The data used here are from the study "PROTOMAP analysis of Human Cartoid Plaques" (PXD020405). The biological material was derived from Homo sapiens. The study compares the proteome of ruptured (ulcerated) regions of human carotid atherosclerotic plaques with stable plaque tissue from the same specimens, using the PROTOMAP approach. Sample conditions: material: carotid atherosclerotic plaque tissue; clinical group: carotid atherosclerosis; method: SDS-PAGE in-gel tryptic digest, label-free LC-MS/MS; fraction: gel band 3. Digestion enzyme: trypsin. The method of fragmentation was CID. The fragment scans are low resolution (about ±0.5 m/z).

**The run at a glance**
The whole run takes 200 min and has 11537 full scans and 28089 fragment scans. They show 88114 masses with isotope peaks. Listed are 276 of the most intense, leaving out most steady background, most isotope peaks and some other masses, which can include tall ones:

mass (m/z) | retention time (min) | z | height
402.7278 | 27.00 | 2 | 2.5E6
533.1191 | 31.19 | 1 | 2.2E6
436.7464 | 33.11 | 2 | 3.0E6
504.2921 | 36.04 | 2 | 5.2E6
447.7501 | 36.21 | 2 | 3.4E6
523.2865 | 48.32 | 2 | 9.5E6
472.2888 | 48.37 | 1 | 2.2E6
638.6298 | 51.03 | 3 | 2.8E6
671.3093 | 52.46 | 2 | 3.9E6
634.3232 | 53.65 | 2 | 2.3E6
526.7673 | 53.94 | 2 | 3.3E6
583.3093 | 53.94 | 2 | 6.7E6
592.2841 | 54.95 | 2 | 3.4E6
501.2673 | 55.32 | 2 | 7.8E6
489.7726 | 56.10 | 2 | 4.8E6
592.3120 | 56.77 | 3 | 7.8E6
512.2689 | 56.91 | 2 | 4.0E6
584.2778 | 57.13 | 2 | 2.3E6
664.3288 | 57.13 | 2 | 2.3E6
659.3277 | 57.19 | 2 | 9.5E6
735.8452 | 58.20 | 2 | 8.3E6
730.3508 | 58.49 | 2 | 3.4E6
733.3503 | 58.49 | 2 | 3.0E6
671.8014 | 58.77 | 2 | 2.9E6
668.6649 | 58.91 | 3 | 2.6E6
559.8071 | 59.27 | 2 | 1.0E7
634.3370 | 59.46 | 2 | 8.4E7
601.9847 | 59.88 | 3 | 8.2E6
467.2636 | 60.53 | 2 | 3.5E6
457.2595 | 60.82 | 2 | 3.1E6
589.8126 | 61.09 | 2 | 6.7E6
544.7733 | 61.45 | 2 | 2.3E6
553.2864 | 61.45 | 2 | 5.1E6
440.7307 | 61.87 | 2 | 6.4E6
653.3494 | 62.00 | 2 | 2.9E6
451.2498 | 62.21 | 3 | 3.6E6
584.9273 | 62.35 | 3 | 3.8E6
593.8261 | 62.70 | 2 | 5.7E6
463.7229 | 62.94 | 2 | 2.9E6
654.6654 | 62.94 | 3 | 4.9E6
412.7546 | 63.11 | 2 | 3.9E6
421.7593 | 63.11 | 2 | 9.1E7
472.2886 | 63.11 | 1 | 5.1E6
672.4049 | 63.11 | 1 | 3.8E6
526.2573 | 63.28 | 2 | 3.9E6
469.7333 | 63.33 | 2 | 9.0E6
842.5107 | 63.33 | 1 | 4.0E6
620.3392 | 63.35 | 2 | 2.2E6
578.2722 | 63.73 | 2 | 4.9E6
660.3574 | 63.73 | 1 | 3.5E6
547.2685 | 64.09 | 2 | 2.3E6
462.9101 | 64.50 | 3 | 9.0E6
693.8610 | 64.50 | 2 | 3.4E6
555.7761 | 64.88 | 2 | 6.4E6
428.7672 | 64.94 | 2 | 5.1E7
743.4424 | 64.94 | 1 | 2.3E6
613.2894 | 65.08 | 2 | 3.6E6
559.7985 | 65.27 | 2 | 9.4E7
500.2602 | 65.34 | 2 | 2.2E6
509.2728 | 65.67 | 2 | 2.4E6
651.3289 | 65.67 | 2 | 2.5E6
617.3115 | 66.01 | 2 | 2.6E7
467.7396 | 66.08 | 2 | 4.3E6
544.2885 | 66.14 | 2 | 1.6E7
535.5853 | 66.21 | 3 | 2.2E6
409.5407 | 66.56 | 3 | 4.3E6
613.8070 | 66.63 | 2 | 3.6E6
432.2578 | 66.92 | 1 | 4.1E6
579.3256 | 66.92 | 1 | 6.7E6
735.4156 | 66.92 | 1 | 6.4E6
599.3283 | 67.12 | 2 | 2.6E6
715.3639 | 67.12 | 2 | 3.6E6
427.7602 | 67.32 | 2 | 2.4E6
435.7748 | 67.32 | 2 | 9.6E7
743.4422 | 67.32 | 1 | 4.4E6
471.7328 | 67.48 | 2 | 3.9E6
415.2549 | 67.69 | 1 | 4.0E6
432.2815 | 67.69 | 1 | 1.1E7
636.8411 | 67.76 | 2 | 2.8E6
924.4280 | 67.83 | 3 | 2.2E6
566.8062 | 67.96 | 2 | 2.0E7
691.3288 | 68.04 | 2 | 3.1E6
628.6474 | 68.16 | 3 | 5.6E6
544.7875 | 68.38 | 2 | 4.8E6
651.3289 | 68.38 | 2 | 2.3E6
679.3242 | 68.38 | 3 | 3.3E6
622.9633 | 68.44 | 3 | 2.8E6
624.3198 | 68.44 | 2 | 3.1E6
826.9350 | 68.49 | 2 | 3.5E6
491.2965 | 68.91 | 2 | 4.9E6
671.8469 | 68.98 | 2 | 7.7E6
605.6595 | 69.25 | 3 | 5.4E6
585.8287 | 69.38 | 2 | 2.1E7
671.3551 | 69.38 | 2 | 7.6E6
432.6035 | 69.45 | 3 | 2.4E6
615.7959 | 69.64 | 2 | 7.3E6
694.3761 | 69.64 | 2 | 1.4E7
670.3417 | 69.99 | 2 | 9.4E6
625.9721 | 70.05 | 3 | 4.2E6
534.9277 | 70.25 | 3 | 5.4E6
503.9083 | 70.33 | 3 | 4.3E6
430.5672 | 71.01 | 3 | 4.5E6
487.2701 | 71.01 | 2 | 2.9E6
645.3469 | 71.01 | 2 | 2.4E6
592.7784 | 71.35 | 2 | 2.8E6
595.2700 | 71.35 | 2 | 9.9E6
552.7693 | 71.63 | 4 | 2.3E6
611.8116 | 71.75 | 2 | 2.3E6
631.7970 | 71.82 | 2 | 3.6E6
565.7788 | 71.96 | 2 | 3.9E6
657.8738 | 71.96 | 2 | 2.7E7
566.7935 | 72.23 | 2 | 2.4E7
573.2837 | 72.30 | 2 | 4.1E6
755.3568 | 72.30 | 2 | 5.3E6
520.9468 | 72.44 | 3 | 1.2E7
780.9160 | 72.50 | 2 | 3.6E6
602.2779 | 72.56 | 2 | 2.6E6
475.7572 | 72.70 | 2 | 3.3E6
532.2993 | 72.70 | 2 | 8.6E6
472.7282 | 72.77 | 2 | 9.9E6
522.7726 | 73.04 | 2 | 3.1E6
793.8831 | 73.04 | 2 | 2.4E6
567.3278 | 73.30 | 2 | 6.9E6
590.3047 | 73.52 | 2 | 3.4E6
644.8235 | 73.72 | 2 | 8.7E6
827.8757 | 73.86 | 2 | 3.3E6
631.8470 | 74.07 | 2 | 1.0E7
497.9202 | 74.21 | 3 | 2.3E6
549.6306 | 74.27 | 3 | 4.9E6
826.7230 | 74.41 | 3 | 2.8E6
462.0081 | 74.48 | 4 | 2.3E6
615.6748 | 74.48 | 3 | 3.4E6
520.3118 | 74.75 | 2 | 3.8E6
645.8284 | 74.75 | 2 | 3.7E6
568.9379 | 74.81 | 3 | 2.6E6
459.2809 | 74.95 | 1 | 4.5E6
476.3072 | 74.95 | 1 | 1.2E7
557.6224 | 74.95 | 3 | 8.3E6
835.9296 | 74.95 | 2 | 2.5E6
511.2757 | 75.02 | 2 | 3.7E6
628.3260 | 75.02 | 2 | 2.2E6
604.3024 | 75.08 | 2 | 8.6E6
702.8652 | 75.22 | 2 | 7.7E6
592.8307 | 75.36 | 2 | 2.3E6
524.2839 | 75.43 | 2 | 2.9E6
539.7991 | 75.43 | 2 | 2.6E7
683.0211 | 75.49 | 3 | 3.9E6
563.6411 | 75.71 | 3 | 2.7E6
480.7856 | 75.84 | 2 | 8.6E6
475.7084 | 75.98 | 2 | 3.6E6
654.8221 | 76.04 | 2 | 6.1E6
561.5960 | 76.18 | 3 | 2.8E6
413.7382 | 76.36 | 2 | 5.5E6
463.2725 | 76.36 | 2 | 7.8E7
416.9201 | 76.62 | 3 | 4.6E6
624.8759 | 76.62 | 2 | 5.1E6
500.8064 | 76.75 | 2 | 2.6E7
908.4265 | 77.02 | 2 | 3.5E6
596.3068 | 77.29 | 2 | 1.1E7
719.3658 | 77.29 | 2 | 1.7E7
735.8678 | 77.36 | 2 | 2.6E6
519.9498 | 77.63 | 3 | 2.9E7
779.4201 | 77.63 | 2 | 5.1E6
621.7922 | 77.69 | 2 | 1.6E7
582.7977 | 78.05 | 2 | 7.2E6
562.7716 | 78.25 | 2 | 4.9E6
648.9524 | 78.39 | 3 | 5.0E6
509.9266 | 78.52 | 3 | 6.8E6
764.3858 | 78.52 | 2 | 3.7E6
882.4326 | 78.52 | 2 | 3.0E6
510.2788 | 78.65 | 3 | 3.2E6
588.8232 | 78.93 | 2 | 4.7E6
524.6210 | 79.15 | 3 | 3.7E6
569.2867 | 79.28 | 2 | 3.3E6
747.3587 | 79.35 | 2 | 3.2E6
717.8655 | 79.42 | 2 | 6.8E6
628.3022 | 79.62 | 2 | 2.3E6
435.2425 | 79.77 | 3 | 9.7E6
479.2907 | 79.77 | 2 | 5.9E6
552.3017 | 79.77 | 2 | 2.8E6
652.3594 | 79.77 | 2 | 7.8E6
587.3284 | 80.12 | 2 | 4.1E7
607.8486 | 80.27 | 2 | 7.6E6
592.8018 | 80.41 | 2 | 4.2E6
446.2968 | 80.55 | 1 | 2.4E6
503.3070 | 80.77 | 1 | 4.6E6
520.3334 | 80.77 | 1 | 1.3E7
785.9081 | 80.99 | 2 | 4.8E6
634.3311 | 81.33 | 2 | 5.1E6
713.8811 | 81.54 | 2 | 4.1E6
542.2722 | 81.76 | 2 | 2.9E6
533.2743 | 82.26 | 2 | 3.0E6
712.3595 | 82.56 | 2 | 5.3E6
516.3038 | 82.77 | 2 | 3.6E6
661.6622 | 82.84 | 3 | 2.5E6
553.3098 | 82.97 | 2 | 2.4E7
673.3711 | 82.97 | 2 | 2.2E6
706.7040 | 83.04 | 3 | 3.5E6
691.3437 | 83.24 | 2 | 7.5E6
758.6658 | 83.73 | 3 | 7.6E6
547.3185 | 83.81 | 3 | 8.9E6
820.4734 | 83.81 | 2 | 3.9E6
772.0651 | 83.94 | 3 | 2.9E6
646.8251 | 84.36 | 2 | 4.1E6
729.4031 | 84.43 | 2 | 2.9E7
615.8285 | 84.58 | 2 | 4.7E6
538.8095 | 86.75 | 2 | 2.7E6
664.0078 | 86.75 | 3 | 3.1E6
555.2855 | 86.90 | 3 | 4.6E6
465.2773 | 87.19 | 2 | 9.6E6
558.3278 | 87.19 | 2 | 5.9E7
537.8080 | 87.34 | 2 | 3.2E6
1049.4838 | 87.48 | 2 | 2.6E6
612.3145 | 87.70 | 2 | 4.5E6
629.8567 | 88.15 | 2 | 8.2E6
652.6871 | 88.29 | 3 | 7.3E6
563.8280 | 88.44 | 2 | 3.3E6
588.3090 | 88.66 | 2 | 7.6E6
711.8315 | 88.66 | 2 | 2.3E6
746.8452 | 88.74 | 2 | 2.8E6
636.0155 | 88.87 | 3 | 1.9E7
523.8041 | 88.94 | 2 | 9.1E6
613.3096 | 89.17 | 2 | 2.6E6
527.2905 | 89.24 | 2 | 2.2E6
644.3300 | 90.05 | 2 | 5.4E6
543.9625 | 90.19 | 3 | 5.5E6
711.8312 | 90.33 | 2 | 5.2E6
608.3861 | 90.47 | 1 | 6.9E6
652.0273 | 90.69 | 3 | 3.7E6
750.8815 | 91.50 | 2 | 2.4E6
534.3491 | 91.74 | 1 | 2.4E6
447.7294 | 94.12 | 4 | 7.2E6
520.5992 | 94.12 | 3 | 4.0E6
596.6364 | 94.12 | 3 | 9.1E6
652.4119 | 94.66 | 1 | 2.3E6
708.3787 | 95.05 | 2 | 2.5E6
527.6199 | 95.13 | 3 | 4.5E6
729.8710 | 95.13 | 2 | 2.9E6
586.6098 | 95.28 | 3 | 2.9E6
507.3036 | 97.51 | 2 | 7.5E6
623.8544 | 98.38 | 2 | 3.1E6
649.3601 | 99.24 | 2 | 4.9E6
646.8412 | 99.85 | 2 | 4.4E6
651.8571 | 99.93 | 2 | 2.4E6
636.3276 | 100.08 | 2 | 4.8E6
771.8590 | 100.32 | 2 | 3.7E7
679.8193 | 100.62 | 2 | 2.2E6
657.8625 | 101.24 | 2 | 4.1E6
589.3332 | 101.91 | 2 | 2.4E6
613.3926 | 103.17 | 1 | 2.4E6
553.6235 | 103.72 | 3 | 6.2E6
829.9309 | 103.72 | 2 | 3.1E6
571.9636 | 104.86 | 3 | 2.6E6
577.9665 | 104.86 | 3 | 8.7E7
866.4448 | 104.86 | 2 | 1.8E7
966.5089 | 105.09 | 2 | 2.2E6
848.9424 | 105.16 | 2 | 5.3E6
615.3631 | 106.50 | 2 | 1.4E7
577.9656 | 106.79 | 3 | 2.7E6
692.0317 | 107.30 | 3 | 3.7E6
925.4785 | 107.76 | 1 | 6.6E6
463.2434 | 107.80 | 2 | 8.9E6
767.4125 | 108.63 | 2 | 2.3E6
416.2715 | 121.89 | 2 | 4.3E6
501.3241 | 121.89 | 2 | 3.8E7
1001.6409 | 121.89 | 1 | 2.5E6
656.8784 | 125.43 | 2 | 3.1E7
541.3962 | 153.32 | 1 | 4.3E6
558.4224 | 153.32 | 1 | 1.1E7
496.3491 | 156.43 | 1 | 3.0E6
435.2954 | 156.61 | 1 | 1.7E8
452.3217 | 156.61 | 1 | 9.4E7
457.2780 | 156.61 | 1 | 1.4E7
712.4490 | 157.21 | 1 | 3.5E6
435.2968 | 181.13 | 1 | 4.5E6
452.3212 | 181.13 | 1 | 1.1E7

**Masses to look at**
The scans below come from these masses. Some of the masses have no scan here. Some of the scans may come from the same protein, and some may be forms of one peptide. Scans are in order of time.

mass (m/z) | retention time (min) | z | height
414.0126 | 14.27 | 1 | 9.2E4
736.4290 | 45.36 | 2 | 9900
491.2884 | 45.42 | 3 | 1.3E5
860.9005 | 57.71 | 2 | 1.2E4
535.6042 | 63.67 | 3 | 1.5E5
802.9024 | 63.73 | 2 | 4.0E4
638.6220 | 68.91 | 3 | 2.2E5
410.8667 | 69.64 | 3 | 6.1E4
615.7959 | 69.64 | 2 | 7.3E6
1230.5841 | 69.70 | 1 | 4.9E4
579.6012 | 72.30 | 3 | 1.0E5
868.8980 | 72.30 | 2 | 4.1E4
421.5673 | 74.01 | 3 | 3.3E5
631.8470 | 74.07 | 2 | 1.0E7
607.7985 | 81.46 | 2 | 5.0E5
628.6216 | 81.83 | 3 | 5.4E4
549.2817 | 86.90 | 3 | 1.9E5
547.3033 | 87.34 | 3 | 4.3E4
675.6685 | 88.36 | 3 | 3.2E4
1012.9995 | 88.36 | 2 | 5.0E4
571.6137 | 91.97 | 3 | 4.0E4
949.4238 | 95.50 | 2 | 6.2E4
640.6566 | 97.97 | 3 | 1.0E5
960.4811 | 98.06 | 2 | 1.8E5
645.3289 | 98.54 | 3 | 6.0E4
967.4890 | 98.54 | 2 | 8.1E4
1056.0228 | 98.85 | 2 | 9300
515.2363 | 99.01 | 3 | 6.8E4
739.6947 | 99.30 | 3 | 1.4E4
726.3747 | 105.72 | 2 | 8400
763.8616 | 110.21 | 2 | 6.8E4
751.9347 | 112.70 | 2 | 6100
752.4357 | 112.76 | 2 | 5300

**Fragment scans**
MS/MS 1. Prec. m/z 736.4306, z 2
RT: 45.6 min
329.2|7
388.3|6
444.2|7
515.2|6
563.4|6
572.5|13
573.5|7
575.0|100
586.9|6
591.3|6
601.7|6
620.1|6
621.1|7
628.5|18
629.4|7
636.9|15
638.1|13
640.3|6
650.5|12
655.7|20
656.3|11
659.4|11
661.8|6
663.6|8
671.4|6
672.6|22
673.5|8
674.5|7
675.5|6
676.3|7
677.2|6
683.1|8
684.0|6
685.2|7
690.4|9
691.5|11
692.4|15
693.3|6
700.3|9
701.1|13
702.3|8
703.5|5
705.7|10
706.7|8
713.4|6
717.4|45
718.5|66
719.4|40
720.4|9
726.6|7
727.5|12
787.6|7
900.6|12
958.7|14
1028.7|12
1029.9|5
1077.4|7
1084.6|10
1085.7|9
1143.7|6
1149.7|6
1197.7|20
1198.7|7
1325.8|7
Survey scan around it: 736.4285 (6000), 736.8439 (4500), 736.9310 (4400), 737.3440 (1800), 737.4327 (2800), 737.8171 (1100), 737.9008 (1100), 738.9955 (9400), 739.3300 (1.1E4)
Explained peaks: 388.3 [y3 +LKK] | 659.4 [y6 +TAV] | 787.6 [y7 +Q] | 900.6 [y8 +L] | 1028.7 [y9 +K] | 1143.7 [y10 +D] | 636.9 [y11 2+ +E] | 701.1 [y12 2+ +Q] | 329.2 [b3 +AQE] | 444.2 [b4 +D] | 685.2 [b6 +KL] | 1084.6 [b10] | 1197.7 [b11 +L] | 1325.8 [b12 +K] | 663.6 [b12 2+] | 572.5 [y10 2+ or b5] | 727.5 [parent-H2O 2+] | 1029.9 [y9 isotope] | 1198.7 [b11 isotope]
First choice: AQEDKLQTAVLKK (confidence 99%)
Source protein: Caldesmon (CALD1, Q05682)

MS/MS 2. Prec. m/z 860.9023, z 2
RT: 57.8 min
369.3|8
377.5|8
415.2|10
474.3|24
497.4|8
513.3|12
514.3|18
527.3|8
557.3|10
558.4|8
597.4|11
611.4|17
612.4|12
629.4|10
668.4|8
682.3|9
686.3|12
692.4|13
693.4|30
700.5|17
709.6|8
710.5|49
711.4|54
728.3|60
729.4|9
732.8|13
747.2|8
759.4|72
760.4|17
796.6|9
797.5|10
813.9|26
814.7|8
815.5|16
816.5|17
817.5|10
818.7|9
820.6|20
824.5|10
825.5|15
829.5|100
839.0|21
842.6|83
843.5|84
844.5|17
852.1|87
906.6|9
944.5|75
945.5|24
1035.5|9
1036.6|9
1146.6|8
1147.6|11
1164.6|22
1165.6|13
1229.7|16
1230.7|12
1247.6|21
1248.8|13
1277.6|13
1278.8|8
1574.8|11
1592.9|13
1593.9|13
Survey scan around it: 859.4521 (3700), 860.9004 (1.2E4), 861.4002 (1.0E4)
Explained peaks: 377.5 [y3 +TEK] | 474.3 [y4 +P] | 906.6 [y7 +EW(ox)T] | 1035.5 [y8 +E] | 1164.6 [y9 +E] | 1277.6 [y10 +L] | 1592.9 [y13 +GEE] | 557.3 [b5] | 686.3 [b6 +E] | 815.5 [b7 +E] | 944.5 [b8 +E] | 1146.6 [b9 +W(ox)] | 1247.6 [b10 +T] | 1574.8 [b13 +PTE] | 668.4 [b6-H2O] | 797.5 [b7-H2O] | 1229.7 [b10-H2O] | 759.4 [y6-H2O or y12-H2O 2+] | 852.1 [parent-H2O 2+] | 945.5 [b8 isotope] | 1165.6 [y9 isotope] | 1230.7 [b10-H2O isotope] | 1248.8 [b10 isotope] | 1278.8 [y10 isotope] | 1593.9 [y13 isotope]
First choice: KGEELEEEW(ox)TPTEK (confidence 75%); something else (confidence 25%)
Source protein: Adipocyte enhancer-binding protein 1 (AEBP1, Q8IUX7), if the peptide is right

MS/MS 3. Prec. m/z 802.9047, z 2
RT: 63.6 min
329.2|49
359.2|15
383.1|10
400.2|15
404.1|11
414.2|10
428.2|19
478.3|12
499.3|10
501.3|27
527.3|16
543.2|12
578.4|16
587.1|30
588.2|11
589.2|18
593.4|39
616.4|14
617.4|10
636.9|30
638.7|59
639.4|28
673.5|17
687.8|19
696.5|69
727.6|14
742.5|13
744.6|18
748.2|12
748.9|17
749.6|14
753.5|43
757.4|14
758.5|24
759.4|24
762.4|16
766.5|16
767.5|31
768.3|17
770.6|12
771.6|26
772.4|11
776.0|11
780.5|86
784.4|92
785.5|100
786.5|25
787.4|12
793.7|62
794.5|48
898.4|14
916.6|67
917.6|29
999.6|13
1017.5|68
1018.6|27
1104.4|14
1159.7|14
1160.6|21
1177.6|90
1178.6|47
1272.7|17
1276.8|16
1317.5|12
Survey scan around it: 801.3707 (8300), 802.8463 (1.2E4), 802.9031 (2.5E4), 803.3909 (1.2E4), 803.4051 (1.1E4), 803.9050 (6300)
Explained peaks: 501.3 [y4] | 616.4 [y5 +D] | 744.6 [y6 +Q] | 916.6 [y8 +N(deam)G] | 1017.5 [y9 +T] | 1177.6 [y10 +C(cam)] | 638.7 [y11 2+ +V] | 696.5 [y12 2+ +D] | 753.5 [y13 2+ +N] | 329.2 [b3 +VND] | 428.2 [b4 +V] | 588.2 [b5 +C(cam)] | 1104.4 [b10] | 784.4 [y7-NH3] | 1160.6 [y10-NH3] | 400.2 [a4] | 793.7 [parent-H2O 2+] | 917.6 [y8 isotope] | 1018.6 [y9 isotope] | 1178.6 [y10 isotope]
First choice: VNDVC(cam)TN(deam)GQDLIKK (confidence 98%)
Source protein: Spectrin alpha chain, non-erythrocytic 1 (SPTAN1, Q13813)

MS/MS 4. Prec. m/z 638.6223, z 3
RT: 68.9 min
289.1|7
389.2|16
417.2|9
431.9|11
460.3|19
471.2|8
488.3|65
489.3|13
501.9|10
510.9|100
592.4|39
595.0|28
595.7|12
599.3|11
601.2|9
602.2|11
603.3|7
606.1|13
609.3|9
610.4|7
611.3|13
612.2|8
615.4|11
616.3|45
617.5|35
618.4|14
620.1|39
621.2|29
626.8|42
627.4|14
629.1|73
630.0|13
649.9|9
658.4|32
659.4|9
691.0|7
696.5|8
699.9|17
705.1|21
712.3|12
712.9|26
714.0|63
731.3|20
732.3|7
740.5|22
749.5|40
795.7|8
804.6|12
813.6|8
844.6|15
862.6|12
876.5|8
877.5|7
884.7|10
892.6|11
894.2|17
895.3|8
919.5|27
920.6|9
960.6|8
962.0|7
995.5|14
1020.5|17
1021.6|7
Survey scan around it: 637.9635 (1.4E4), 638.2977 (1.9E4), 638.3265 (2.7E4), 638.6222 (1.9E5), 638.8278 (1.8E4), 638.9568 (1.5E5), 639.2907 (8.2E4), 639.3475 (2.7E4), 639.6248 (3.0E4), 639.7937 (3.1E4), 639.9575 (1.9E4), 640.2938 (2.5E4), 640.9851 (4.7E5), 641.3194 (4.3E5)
Explained peaks: 389.2 [y4] | 488.3 [y5 +V] | 601.2 [y6 +I] | 658.4 [y7 +G] | 862.6 [y9 +GM(ox)] | 431.9 [y9 2+] | 919.5 [y10 +G] | 460.3 [y10 2+] | 1020.5 [y11 +T] | 510.9 [y11 2+] | 592.4 [y12 2+ +Y] | 649.9 [y13 2+ +D] | 749.5 [y15 2+ +AQ] | 813.6 [y16 2+ +Q] | 289.1 [b3 +GGC(pam)] | 417.2 [b4 +Q] | 616.3 [b6 +AQ] | 731.3 [b7 +D] | 995.5 [b9 +YT] | 629.1 [b12 2+ +GGM(ox)] | 714.0 [y14 2+ or b14 2+] | 489.3 [y5 isotope] | 659.4 [y7 isotope] | 732.3 [b7 isotope] | 920.6 [y10 isotope] | 1021.6 [y11 isotope]
First choice: GGC(pam)QAQDYTGGM(ox)GIVNGAK (confidence 70%); something else (confidence 30%)
Source protein: Adipocyte enhancer-binding protein 1 (AEBP1, Q8IUX7), if the peptide is right

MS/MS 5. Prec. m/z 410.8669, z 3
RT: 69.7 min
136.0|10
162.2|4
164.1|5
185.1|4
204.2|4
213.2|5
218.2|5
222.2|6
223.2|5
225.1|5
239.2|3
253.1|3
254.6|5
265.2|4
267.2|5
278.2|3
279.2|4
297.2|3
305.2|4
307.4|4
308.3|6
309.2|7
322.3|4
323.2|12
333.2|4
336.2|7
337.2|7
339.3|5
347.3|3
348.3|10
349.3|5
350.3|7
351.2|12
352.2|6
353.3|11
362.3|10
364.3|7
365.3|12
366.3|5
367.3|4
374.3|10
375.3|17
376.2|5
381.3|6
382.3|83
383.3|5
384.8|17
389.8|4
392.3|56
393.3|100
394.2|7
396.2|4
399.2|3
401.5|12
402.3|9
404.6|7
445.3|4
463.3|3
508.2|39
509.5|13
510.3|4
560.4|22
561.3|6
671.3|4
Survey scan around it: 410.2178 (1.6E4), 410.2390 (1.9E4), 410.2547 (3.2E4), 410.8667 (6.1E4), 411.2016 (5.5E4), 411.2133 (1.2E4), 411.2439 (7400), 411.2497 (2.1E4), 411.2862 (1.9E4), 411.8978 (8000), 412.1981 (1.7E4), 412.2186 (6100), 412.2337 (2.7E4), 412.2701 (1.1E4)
Explained peaks: 393.3 [y3 +M(ox)AR] | 508.2 [y4 +D] | 671.3 [y5 +Y] | 384.8 [y6 2+ +P] | 509.5 [y8 2+ +SY] | 213.2 [b2 +LV] | 463.3 [b4 +SY] | 560.4 [b5 +P] | 362.3 [b6 2+ +Y] | 375.3 [y3-H2O] | 353.3 [b6-H2O 2+] | 185.1 [a2] | 136.0 [immonium Y] | 376.2 [y3-H2O isotope] | 394.2 [y3 isotope] | 561.3 [b5 isotope]
First choice: LVSYPYDM(ox)AR (confidence 99%)
Source protein: Adipocyte enhancer-binding protein 1 (AEBP1, Q8IUX7)

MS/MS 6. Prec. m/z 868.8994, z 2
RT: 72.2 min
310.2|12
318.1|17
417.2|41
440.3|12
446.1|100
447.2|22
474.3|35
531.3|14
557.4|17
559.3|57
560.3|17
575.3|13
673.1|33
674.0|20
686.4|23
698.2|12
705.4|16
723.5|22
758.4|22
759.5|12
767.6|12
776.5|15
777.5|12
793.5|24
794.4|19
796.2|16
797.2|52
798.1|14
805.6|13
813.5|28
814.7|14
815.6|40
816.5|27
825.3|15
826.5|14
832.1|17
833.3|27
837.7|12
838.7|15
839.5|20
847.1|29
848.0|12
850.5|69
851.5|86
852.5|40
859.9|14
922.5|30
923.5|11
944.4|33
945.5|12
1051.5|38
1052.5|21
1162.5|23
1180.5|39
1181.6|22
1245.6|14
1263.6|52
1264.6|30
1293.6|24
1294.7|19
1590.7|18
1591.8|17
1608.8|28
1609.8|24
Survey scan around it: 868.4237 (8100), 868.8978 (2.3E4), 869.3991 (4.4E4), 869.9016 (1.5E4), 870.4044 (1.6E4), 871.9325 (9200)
Explained peaks: 474.3 [y4] | 575.3 [y5 +T] | 793.5 [y6 +W(diox)] | 922.5 [y7 +E] | 1051.5 [y8 +E] | 1180.5 [y9 +E] | 1293.6 [y10 +L] | 1608.8 [y13 +GEE] | 557.4 [b5] | 686.4 [b6 +E] | 944.4 [b8 +EE] | 1162.5 [b9 +W(diox)] | 1263.6 [b10 +T] | 1590.7 [b13 +PTE] | 1245.6 [b10-H2O] | 776.5 [y12 2+ or y6-NH3] | 859.9 [parent-H2O 2+] | 923.5 [y7 isotope] | 945.5 [b8 isotope] | 1052.5 [y8 isotope] | 1181.6 [y9 isotope] | 1264.6 [b10 isotope] | 1294.7 [y10 isotope] | 1591.8 [b13 isotope] | 1609.8 [y13 isotope]
First choice: KGEELEEEW(diox)TPTEK (confidence 90%)
Source protein: Adipocyte enhancer-binding protein 1 (AEBP1, Q8IUX7)

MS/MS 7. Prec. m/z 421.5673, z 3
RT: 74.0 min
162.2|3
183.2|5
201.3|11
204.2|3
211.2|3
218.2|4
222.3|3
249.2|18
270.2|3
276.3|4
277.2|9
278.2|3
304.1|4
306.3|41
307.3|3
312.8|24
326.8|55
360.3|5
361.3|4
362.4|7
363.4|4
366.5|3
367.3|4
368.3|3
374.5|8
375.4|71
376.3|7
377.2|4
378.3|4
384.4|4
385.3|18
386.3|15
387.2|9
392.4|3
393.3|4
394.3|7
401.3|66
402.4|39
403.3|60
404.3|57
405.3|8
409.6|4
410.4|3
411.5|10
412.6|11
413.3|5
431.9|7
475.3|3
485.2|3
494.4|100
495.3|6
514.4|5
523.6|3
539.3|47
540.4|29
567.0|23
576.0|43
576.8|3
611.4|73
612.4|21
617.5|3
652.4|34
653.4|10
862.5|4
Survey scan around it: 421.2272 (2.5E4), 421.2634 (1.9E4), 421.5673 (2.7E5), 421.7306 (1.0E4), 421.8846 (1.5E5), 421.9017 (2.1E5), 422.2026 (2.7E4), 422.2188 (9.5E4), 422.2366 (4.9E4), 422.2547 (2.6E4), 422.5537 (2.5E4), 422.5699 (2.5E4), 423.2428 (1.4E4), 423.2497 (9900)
Explained peaks: 304.1 [y2 +ER] | 401.3 [y3 +P] | 201.3 [y3 2+] | 514.4 [y4 +I] | 611.4 [y5 +P] | 306.3 [y5 2+] | 539.3 [b5] | 270.2 [b5 2+] | 652.4 [b6 +L] | 326.8 [b6 2+] | 375.4 [b7 2+ +P] | 862.5 [b8 +I] | 431.9 [b8 2+] | 612.4 [y5 isotope] | 653.4 [b6 isotope]
First choice: VPNNNLPIPER (confidence 99%)
Source protein: Adipocyte enhancer-binding protein 1 (AEBP1, Q8IUX7)

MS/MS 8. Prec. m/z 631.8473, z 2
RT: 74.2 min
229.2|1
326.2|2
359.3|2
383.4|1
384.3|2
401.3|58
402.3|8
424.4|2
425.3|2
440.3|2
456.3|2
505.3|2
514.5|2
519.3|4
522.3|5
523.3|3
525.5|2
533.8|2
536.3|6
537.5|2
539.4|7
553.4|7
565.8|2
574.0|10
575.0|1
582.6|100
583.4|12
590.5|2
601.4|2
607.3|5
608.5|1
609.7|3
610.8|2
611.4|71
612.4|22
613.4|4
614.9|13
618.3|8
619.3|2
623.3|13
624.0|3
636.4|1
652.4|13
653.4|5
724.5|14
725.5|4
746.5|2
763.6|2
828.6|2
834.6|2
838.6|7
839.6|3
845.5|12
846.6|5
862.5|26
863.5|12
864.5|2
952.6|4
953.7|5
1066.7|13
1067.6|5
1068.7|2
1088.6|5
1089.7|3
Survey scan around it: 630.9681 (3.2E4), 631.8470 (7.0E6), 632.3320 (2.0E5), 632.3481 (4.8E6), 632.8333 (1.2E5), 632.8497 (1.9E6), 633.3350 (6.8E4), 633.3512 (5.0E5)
The same neutral mass as scan 7, at another charge and at about the same time. Recurring here: scan 7's b5, b6, b8, y3 and y5.
Explained peaks: 401.3 [y3 +PER] | 611.4 [y5 +PI] | 724.5 [y6 +L] | 838.6 [y7 +N] | 952.6 [y8 +N] | 1066.7 [y9 +N] | 533.8 [y9 2+] | 582.6 [y10 2+ +P] | 425.3 [b4] | 539.4 [b5 +N] | 652.4 [b6 +L] | 862.5 [b8 +PI] | 1088.6 [b10 +PE] | 522.3 [b5-NH3] | 845.5 [b8-NH3] | 402.3 [y3 isotope] | 612.4 [y5 isotope] | 653.4 [b6 isotope] | 725.5 [y6 isotope] | 839.6 [y7 isotope] | 846.6 [b8-NH3 isotope] | 863.5 [b8 isotope] | 1067.6 [y9 isotope] | 1089.7 [b10 isotope]
First choice: VPNNNLPIPER (confidence 99%)
Source protein: Adipocyte enhancer-binding protein 1 (AEBP1, Q8IUX7)

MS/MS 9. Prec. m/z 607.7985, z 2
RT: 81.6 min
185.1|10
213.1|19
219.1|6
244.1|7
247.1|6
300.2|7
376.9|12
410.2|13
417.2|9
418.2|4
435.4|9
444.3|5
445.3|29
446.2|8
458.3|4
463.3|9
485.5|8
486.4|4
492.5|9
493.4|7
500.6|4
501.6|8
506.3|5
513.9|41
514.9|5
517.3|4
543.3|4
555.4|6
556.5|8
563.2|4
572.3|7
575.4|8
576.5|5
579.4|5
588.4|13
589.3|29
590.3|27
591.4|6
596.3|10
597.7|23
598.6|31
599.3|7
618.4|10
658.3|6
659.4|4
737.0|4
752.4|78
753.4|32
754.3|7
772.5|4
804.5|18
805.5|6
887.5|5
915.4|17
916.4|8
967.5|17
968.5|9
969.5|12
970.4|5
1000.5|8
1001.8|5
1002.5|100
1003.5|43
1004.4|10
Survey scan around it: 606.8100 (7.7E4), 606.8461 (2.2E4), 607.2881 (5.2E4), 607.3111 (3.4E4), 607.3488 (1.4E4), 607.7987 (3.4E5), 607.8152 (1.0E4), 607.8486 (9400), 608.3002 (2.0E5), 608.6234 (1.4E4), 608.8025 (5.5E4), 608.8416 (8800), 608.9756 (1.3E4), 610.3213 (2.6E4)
Against scan 5, this peptide measures about 16.00 Da lighter. Recurring here: scan 5's b2 and b4. Moved by the same mass, divided by the ion's charge: scan 5's y6 2+ to 376.9.
Explained peaks: 752.4 [y6] | 376.9 [y6 2+] | 915.4 [y7 +Y] | 458.3 [y7 2+] | 1002.5 [y8 +S] | 213.1 [b2 +LV] | 300.2 [b3 +S] | 463.3 [b4 +Y] | 969.5 [b8] | 445.3 [b4-H2O] | 185.1 [a2] | 435.4 [a4] | 598.6 [parent-H2O 2+] | 753.4 [y6 isotope] | 916.4 [y7 isotope] | 970.4 [b8 isotope] | 1003.5 [y8 isotope]
First choice: LVSYPYDMAR (confidence 99%)
Source protein: Adipocyte enhancer-binding protein 1 (AEBP1, Q8IUX7)

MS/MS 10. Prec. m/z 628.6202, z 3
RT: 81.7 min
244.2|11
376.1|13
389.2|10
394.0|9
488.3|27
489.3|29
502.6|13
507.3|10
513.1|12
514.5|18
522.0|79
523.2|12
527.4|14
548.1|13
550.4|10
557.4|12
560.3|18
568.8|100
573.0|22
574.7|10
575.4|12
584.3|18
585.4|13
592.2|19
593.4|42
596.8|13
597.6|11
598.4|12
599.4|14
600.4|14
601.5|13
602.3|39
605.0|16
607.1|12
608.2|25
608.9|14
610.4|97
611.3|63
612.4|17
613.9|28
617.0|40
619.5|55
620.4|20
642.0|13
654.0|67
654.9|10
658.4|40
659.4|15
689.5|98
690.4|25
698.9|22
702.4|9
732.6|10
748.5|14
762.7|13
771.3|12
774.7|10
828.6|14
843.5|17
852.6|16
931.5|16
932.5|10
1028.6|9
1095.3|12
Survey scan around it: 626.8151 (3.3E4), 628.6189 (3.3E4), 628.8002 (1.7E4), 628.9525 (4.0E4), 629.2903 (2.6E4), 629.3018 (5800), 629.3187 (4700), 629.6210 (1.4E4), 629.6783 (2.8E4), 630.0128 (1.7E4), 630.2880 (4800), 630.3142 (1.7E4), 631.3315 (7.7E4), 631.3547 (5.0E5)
Explained peaks: 389.2 [y4] | 488.3 [y5 +V] | 658.4 [y7 +GI] | 642.0 [y13 2+] | 602.3 [b6] | 1095.3 [b11] | 613.9 [b12 2+ +M] | 698.9 [b14 2+ +GI] | 748.5 [b15 2+ +V] | 605.0 [b12-H2O 2+] | 659.4 [y7 isotope]
First choice: GGC(cam)QAQDYTGGMGIVNGAK (confidence 90%)
Source protein: Adipocyte enhancer-binding protein 1 (AEBP1, Q8IUX7)

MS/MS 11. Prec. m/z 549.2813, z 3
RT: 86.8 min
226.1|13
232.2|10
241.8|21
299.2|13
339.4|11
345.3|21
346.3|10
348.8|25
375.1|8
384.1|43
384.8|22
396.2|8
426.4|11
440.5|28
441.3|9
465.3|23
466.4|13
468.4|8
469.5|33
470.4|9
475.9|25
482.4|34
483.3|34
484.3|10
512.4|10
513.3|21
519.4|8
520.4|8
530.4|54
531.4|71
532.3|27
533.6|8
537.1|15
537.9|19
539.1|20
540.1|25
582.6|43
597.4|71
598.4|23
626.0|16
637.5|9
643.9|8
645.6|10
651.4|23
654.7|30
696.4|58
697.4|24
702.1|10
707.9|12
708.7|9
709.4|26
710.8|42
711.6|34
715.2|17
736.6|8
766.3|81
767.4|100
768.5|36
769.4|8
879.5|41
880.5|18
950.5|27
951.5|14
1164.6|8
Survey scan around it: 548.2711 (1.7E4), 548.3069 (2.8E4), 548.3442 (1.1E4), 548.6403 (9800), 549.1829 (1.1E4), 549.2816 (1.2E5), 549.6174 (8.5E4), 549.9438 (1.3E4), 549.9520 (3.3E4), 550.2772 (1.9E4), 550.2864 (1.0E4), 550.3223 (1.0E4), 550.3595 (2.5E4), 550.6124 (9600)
Explained peaks: 232.2 [y2 +GR] | 345.3 [y3 +L] | 482.4 [y4 +H] | 241.8 [y4 2+] | 597.4 [y5 +D] | 299.2 [y5 2+] | 696.4 [y6 +V] | 348.8 [y6 2+] | 767.4 [y7 +A] | 469.5 [y9 2+ +GI] | 582.6 [y11 2+ +PE] | 626.0 [y12 2+ +S] | 654.7 [y13 2+ +G] | 710.8 [y14 2+ +L] | 226.1 [b2 +QD(-h2o)] | 396.2 [b4 +LG] | 483.3 [b5 +S] | 709.4 [b7 +PE] | 766.3 [b8 +G] | 879.5 [b9 +I] | 950.5 [b10 +A] | 475.9 [b10 2+] | 1164.6 [b12 +VD] | 651.4 [b13 2+ +H] | 707.9 [b14 2+ +L] | 736.6 [b15 2+ +G] | 645.6 [y13-H2O 2+] | 702.1 [y14-H2O 2+] | 384.1 [b8 2+ or y7 2+] | 440.5 [b9 2+ or y8 2+] | 465.3 [b5-H2O or y4-NH3] | 484.3 [b5 isotope] | 598.4 [y5 isotope] | 697.4 [y6 isotope] | 768.5 [y7 isotope] | 951.5 [b10 isotope]
First choice: QD(-h2o)LGSPEGIAVDHLGR (confidence 80%); something else (confidence 20%)
Source protein: Nidogen-1 (NID1, P14543), if the peptide is right

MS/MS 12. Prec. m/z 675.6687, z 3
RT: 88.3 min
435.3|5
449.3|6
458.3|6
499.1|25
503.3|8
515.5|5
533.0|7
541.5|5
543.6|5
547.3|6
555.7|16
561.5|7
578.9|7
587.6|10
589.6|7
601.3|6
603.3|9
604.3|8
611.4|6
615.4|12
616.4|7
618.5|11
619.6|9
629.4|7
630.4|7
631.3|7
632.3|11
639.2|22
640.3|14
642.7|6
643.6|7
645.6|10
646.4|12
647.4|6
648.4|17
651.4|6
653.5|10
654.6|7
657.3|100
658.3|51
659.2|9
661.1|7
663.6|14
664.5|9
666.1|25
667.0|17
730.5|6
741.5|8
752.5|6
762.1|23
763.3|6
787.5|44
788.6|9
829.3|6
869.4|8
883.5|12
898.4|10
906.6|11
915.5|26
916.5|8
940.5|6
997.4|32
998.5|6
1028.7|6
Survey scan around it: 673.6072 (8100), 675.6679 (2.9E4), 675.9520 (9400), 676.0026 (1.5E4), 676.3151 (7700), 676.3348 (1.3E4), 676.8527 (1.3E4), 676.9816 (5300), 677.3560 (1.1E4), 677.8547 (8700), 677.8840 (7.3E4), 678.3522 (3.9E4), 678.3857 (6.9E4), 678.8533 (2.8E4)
Explained peaks: 503.3 [y4] | 730.5 [y6 +NI] | 787.5 [y7 +G] | 915.5 [y8 +Q] | 458.3 [y8 2+] | 1028.7 [y9 +L] | 578.9 [y10 2+ +Q] | 741.5 [b6] | 869.4 [b7 +Q] | 997.4 [b8 +Q] | 499.1 [b8 2+] | 555.7 [b9 2+ +L] | 648.4 [b11 2+ +QG] | 762.1 [b13 2+ +NI] | 883.5 [b15 2+ +NE] | 788.6 [y7 isotope] | 916.5 [y8 isotope] | 998.5 [b8 isotope]
First choice: (pyro)-QNEKEEQQLQGNINELK (confidence 99%)
Source protein: Early endosome antigen 1 (EEA1, Q15075)

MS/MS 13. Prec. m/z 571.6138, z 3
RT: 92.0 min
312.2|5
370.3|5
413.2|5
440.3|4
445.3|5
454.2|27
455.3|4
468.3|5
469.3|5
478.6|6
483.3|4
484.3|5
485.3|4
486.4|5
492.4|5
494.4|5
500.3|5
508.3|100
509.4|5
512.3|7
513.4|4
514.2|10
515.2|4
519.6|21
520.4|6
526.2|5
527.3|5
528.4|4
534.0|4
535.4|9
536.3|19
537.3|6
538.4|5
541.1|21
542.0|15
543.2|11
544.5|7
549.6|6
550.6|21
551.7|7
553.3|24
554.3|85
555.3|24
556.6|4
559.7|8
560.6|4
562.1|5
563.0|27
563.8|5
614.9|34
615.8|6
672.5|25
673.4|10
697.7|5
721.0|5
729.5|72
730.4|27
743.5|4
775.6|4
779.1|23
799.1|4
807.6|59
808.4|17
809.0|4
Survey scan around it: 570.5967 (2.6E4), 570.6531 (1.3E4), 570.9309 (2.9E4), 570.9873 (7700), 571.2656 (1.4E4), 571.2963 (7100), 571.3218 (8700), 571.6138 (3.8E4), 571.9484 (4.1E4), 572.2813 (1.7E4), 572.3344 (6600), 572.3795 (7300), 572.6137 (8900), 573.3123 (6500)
Explained peaks: 454.2 [y8 2+] | 541.1 [y9 2+ +C(pam)] | 614.9 [y10 2+ +F] | 672.5 [y11 2+ +D] | 729.5 [y12 2+ +N] | 779.1 [y13 2+ +V] | 519.6 [y13 3+] | 807.6 [y14 2+ +G] | 370.3 [b4] | 554.3 [b10 2+]
First choice: VGVNDFC(pam)PM(ox)GFGVKR (confidence 80%); VGVNDFC(pam)P(ox)MGFGVKR (confidence 10%)
Source protein: Biglycan (BGN, P21810)

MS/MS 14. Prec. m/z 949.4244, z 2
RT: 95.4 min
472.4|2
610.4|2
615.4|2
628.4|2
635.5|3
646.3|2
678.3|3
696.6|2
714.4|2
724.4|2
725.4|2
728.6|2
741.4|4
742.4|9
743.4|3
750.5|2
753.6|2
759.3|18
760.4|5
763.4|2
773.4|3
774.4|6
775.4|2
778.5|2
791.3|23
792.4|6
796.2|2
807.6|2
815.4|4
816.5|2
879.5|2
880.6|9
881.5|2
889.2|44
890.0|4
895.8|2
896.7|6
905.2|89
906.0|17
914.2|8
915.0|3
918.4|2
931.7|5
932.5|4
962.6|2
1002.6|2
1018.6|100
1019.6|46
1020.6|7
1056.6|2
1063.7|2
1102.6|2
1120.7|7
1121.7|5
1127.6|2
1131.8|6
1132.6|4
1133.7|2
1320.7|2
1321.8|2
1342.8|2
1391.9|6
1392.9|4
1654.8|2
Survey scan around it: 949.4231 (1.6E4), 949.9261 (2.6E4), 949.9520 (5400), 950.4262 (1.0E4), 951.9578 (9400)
Explained peaks: 815.4 [y8] | 962.6 [y9 +F] | 1120.7 [y11 +GT] | 1320.7 [y13 +SL] | 816.5 [y8 isotope] | 1121.7 [y11 isotope] | 1321.8 [y13 isotope]
First choice: C(pam)DQC(cam)SLGTFSLDAANPK (confidence 35%); something else (confidence 65%)
Source protein: Laminin subunit alpha-5 (LAMA5, O15230), if the peptide is right

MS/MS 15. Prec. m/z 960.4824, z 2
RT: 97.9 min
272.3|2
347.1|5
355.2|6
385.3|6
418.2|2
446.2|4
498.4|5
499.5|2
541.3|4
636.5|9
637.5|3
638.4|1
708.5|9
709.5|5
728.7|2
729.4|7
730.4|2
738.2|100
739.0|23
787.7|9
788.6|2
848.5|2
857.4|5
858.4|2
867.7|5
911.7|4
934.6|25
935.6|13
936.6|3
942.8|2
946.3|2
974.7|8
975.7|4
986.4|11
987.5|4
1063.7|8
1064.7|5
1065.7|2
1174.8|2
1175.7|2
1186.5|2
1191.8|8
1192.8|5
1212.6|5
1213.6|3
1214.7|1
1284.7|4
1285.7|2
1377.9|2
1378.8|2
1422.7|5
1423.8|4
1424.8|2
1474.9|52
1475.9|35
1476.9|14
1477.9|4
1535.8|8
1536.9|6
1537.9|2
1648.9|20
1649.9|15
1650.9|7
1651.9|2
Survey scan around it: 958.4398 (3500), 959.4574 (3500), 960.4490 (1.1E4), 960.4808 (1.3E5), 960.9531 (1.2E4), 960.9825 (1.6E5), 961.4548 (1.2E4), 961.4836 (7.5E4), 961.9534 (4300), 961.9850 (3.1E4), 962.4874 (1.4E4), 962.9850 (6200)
Explained peaks: 272.3 [y2 +PR] | 385.3 [y3 +I] | 498.4 [y4 +L] | 708.5 [y6 +PI] | 934.6 [y8 +PE] | 1063.7 [y9 +E] | 1191.8 [y10 +Q] | 1474.9 [y13 +PGE] | 738.2 [y13 2+] | 787.7 [y14 2+ +V] | 867.7 [y15 2+ +C(cam)] | 347.1 [b3 +GEC(cam)] | 446.2 [b4 +V] | 729.4 [b7 +PGE] | 857.4 [b8 +Q] | 986.4 [b9 +E] | 1212.6 [b11 +PE] | 1422.7 [b13 +PI] | 1535.8 [b14 +L] | 1648.9 [b15 +I] | 1174.8 [y10-NH3] | 499.5 [y4 isotope] | 709.5 [y6 isotope] | 730.4 [b7 isotope] | 858.4 [b8 isotope] | 935.6 [y8 isotope] | 987.5 [b9 isotope] | 1064.7 [y9 isotope] | 1175.7 [y10-NH3 isotope] | 1192.8 [y10 isotope] | 1213.6 [b11 isotope] | 1423.8 [b13 isotope] | 1475.9 [y13 isotope] | 1536.9 [b14 isotope] | 1649.9 [b15 isotope]
First choice: GEC(cam)VPGEQEPEPILIPR (confidence 99%)
Source protein: Protein AMBP (AMBP, P02760)

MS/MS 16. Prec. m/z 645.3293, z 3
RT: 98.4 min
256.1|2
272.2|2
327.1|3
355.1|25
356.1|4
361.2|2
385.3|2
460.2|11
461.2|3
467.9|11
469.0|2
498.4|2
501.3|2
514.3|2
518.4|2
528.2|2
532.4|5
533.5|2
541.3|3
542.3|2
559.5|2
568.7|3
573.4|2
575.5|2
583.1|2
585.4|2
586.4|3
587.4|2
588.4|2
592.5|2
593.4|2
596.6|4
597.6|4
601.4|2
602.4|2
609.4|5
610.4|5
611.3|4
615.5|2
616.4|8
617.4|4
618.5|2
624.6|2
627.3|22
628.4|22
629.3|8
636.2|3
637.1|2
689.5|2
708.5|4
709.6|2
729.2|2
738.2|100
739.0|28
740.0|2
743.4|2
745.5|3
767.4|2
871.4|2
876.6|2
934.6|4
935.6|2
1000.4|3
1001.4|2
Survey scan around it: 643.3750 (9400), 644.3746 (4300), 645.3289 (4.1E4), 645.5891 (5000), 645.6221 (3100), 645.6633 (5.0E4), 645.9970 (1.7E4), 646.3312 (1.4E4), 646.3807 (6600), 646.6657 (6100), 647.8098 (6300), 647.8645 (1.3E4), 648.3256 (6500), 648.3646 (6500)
Relative to scan 15, the neutral mass is about 14.02 Da heavier. Shared peaks include that scan's y4, y6, y8 and y13 2+. Shifted by that mass: that scan's b3 to 361.2, b4 to 460.2, b8 to 871.4, b9 to 1000.4.
Explained peaks: 498.4 [y4] | 708.5 [y6 +PI] | 355.1 [y6 2+] | 934.6 [y8 +PE] | 467.9 [y8 2+] | 532.4 [y9 2+ +E] | 738.2 [y13 2+] | 361.2 [b3 +GE(me)C(cam)] | 460.2 [b4 +V] | 871.4 [b8] | 1000.4 [b9 +E] | 593.4 [y5-H2O] | 461.2 [b4 isotope] | 935.6 [y8 isotope] | 1001.4 [b9 isotope]
First choice: GE(me)C(cam)VPGEQEPEPILIPR (confidence 85%); something else (confidence 15%)
Source protein: Protein AMBP (AMBP, P02760)

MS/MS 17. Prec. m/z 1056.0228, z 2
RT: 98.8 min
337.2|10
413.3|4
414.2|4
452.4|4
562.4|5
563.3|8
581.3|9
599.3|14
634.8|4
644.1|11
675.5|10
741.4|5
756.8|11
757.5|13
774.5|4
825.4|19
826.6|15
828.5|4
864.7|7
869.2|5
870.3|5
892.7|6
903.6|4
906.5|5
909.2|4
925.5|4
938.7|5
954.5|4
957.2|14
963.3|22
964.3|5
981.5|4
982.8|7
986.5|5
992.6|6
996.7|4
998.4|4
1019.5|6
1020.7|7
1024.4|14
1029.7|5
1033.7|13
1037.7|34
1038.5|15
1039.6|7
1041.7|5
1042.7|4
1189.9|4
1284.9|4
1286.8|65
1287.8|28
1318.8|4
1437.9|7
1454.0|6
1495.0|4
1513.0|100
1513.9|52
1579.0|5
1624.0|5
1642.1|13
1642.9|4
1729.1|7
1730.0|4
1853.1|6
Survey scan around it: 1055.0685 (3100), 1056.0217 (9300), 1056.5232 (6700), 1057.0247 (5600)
Explained peaks: 562.4 [y4] | 675.5 [y5 +L] | 774.5 [y6 +V] | 903.6 [y7 +E] | 1189.9 [y10 +GTQ] | 1286.8 [y11 +P] | 644.1 [y11 2+] | 1513.0 [y13 +PE] | 756.8 [y13 2+] | 1642.1 [y14 +E] | 1729.1 [y15 +S] | 963.3 [y17 2+ +PV] | 599.3 [b6] | 825.4 [b8 +PE] | 1495.0 [y13-H2O] | 1624.0 [y14-H2O] | 452.4 [b5-H2O] | 581.3 [b6-H2O] | 1287.8 [y11 isotope] | 1513.9 [y13 isotope] | 1730.0 [y15 isotope]
First choice: EGPVSEPEPGTQEVLC(pam)QLK (confidence 70%); something else (confidence 30%)
Source protein: Pleckstrin homology domain-containing family M member 2 (PLEKHM2, Q8IWE5), if the peptide is right

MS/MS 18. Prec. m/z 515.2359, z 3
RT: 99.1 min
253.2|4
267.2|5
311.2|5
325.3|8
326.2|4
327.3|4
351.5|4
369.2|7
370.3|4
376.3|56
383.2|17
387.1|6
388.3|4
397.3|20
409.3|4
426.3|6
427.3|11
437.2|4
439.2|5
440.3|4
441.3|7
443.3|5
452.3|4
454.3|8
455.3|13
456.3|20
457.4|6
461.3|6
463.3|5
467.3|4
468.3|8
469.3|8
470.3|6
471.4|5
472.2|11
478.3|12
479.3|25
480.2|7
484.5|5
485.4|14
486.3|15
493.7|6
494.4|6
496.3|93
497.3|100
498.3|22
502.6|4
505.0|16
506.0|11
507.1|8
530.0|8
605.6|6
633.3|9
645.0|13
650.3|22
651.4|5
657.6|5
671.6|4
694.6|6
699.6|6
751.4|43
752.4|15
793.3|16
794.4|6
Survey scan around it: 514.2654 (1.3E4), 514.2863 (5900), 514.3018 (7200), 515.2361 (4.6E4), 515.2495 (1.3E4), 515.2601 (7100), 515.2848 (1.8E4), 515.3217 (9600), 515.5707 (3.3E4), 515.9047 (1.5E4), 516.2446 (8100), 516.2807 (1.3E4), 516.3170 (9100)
Explained peaks: 751.4 [y7] | 376.3 [y7 2+] | 456.3 [y8 2+ +C(cam)] | 645.0 [y11 2+ +N(deam)DF] | 486.3 [b5] | 633.3 [b6 +F] | 793.3 [b7 +C(cam)] | 397.3 [b7 2+] | 752.4 [y7 isotope] | 794.4 [b7 isotope]
First choice: VGVN(deam)DFC(cam)PM(ox)GFGVK (confidence 80%); VGVN(deam)DFC(cam)P(ox)MGFGVK (confidence 10%)
Source protein: Biglycan (BGN, P21810)

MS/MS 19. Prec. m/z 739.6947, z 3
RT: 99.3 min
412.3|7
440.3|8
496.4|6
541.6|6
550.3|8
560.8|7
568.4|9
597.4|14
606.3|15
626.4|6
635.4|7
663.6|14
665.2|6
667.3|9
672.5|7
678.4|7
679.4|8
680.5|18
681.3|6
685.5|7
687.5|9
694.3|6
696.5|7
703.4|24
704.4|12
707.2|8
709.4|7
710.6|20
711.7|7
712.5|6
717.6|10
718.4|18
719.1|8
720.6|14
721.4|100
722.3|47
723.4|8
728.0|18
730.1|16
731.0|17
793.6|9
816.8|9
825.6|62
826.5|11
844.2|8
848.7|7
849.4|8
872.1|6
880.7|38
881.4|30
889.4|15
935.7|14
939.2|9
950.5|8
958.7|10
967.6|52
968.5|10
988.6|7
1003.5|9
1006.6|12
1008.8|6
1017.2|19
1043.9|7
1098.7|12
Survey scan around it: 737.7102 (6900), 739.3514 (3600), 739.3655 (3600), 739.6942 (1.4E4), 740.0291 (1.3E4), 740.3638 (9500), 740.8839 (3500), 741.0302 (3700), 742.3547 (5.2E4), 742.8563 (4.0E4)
Explained peaks: 606.3 [y10 2+] | 720.6 [y12 2+ +LN(deam)] | 825.6 [y14 2+ +PI] | 889.4 [y15 2+ +Q] | 939.2 [y16 2+ +V] | 967.6 [y17 2+ +G] | 1017.2 [y18 2+ +V] | 440.3 [b5] | 665.2 [b7 +QP] | 1006.6 [b10 +ILN(deam)] | 687.5 [b13 2+ +EHT] | 597.4 [y10-H2O 2+] | 550.3 [b6-H2O] | 988.6 [b10-H2O] | 881.4 [b16-H2O 2+] | 568.4 [b6 or b11 2+]
First choice: SPVGVQPILN(deam)EHTFC(cam)VGM(ox)SK (confidence 95%)
Source protein: Haptoglobin-related protein (HPR, P00739)

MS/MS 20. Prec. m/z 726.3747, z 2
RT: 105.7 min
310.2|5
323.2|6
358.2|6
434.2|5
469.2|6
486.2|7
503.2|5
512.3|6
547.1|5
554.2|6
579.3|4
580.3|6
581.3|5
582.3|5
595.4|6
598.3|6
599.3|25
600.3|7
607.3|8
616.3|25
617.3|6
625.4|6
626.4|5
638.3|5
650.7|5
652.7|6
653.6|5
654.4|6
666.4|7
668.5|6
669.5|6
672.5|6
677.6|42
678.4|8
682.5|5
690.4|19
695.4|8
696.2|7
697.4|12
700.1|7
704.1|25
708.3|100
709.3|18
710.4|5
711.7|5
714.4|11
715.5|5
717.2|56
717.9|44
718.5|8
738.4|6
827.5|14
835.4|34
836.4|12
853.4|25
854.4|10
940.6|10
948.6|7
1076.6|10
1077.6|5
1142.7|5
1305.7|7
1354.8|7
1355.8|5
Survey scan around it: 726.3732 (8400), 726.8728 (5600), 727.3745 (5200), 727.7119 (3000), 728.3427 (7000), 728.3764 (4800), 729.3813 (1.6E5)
Explained peaks: no assignments
First choice: no peptide assigned

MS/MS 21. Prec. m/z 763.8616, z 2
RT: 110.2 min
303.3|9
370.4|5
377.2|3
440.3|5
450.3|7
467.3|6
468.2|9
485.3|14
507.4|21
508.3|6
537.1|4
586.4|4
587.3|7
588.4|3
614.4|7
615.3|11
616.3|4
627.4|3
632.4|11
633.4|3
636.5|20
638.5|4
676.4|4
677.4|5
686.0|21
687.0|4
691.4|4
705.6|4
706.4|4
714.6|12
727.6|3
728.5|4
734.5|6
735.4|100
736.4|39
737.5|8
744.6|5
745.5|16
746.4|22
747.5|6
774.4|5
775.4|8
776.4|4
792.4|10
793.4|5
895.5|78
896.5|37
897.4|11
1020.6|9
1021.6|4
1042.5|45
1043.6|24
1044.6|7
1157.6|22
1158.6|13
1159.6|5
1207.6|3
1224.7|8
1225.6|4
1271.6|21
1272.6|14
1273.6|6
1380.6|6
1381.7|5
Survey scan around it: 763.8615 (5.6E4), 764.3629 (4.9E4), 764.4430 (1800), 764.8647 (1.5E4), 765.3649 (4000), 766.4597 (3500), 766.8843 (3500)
Explained peaks: 303.3 [y3 +GVK] | 450.3 [y4 +F] | 507.4 [y5 +G] | 638.5 [y6 +M] | 735.4 [y7 +P] | 895.5 [y8 +C(cam)] | 1042.5 [y9 +F] | 1157.6 [y10 +D] | 1271.6 [y11 +N] | 636.5 [y11 2+] | 686.0 [y12 2+ +V] | 714.6 [y13 2+ +G] | 370.4 [b4] | 485.3 [b5 +D] | 632.4 [b6 +F] | 792.4 [b7 +C(cam)] | 1020.6 [b9 +PM] | 1224.7 [b11 +GF] | 1380.6 [b13 +GV] | 467.3 [b5-H2O] | 468.2 [b5-NH3] | 614.4 [b6-H2O] | 615.3 [b6-NH3] | 774.4 [b7-H2O] | 775.4 [b7-NH3] | 1207.6 [b11-NH3] | 508.3 [y5 isotope] | 616.3 [b6-NH3 isotope] | 633.4 [b6 isotope] | 736.4 [y7 isotope] | 776.4 [b7-NH3 isotope] | 793.4 [b7 isotope] | 896.5 [y8 isotope] | 1021.6 [b9 isotope] | 1043.6 [y9 isotope] | 1158.6 [y10 isotope] | 1225.6 [b11 isotope] | 1272.6 [y11 isotope] | 1381.7 [b13 isotope]
First choice: VGVNDFC(cam)PMGFGVK (confidence 99%)
Source protein: Biglycan (BGN, P21810)

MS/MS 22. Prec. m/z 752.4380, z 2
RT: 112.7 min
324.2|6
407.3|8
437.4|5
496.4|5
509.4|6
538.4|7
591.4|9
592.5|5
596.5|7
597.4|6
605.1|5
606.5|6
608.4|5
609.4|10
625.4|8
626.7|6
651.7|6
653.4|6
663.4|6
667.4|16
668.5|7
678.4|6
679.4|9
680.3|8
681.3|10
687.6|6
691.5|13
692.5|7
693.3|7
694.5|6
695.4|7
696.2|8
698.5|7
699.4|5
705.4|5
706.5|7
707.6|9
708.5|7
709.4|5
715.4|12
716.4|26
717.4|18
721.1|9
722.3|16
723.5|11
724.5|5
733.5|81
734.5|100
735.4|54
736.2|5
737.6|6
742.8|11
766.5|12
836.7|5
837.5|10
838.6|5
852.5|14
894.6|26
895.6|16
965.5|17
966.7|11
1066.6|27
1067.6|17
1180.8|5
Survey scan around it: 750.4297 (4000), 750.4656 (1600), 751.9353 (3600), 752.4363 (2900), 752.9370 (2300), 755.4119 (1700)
Explained peaks: 509.4 [y5] | 596.5 [y6 +S] | 667.4 [y7 +A] | 766.5 [y8 +V] | 837.5 [y9 +A] | 894.6 [y10 +G] | 965.5 [y11 +A] | 1066.6 [y12 +T] | 324.2 [b3 +LPL] | 437.4 [b4 +L] | 538.4 [b5 +T] | 609.4 [b6 +A] | 737.6 [b8 +GA] | 836.7 [b9 +V] | 591.4 [b6-H2O] | 1180.8 [b13-H2O] | 668.5 [y7 isotope] | 838.6 [y9 isotope] | 895.6 [y10 isotope] | 966.7 [y11 isotope] | 1067.6 [y12 isotope]
First choice: LPLLTAGAVASGFSAK at M+1 (confidence 99%)
Source protein: Atrial natriuretic peptide receptor 2 (NPR2, P20594)

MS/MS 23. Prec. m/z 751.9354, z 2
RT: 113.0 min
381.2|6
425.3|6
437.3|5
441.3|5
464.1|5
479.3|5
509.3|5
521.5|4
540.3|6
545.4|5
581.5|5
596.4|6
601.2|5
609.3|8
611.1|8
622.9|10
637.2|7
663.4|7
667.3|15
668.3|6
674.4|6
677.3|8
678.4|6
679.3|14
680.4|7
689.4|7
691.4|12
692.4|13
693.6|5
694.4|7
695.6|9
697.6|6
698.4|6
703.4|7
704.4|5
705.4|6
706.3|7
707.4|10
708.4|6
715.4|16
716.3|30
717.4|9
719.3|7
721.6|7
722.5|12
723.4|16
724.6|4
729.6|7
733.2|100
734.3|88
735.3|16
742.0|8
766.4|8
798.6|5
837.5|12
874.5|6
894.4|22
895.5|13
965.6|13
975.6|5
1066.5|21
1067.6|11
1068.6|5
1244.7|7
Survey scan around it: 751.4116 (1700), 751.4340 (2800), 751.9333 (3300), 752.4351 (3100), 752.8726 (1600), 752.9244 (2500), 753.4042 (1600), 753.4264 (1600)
Explained peaks: 509.3 [y5] | 667.3 [y7 +AS] | 766.4 [y8 +V] | 837.5 [y9 +A] | 894.4 [y10 +G] | 965.6 [y11 +A] | 1066.5 [y12 +T] | 695.6 [y15 2+ +PLL] | 437.3 [b4] | 609.3 [b6 +TA] | 719.3 [b8-H2O] | 668.3 [y7 isotope] | 895.5 [y10 isotope] | 1067.6 [y12 isotope]
First choice: LPLLTAGAVASGFSAK (confidence 90%)
Source protein: Atrial natriuretic peptide receptor 2 (NPR2, P20594)

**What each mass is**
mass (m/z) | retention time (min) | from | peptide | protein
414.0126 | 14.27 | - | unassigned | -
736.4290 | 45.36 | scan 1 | AQEDKLQTAVLKK | CALD1
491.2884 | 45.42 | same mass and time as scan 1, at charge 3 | AQEDKLQTAVLKK | CALD1
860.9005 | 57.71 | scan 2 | KGEELEEEW(ox)TPTEK (uncertain) | AEBP1, if the peptide is right
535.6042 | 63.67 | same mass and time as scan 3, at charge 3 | VNDVC(cam)TN(deam)GQDLIKK | SPTAN1
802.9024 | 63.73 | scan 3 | VNDVC(cam)TN(deam)GQDLIKK | SPTAN1
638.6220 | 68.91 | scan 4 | GGC(pam)QAQDYTGGM(ox)GIVNGAK (uncertain) | AEBP1, if the peptide is right
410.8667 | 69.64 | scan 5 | LVSYPYDM(ox)AR | AEBP1
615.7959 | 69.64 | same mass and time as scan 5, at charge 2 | LVSYPYDM(ox)AR | AEBP1
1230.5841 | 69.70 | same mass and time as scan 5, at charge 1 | LVSYPYDM(ox)AR | AEBP1
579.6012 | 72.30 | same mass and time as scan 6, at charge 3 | KGEELEEEW(diox)TPTEK | AEBP1
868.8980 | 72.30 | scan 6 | KGEELEEEW(diox)TPTEK | AEBP1
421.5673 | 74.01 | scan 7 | VPNNNLPIPER | AEBP1
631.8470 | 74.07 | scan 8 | VPNNNLPIPER | AEBP1
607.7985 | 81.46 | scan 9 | LVSYPYDMAR | AEBP1
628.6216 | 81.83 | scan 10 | GGC(cam)QAQDYTGGMGIVNGAK | AEBP1
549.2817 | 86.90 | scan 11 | QD(-h2o)LGSPEGIAVDHLGR (uncertain) | NID1, if the peptide is right
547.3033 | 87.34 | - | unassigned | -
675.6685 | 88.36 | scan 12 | (pyro)-QNEKEEQQLQGNINELK | EEA1
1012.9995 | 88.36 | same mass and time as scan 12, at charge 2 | (pyro)-QNEKEEQQLQGNINELK | EEA1
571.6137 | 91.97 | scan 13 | VGVNDFC(pam)PM(ox)GFGVKR (site uncertain) | BGN
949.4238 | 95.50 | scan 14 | C(pam)DQC(cam)SLGTFSLDAANPK (only a guess) | LAMA5, if the peptide is right
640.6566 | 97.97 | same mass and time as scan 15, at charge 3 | GEC(cam)VPGEQEPEPILIPR | AMBP
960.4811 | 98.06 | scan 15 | GEC(cam)VPGEQEPEPILIPR | AMBP
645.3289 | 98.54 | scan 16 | GE(me)C(cam)VPGEQEPEPILIPR | AMBP
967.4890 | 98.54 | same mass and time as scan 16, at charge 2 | GE(me)C(cam)VPGEQEPEPILIPR | AMBP
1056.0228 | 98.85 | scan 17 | EGPVSEPEPGTQEVLC(pam)QLK (uncertain) | PLEKHM2, if the peptide is right
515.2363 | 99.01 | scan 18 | VGVN(deam)DFC(cam)PM(ox)GFGVK (site uncertain) | BGN
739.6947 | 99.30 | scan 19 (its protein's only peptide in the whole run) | SPVGVQPILN(deam)EHTFC(cam)VGM(ox)SK | HPR (rests on one peptide)
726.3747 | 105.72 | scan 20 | unassigned | -
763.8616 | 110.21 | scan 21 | VGVNDFC(cam)PMGFGVK | BGN
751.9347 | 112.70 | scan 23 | LPLLTAGAVASGFSAK | NPR2
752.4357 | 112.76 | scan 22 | LPLLTAGAVASGFSAK at M+1 | NPR2

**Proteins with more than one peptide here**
- Scans 5, 6, 7, 8, 9 and 10: 4 peptides of Adipocyte enhancer-binding protein 1 (AEBP1, Q8IUX7). These scans cover residues 369-382, 722-732, 768-777 and 832-850 of its 1158 residues. Scans 2 and 4 may belong here too.
- Scans 13, 18 and 21: 2 peptides of Biglycan (BGN, P21810). These scans cover residues 315-329 of its 368 residues.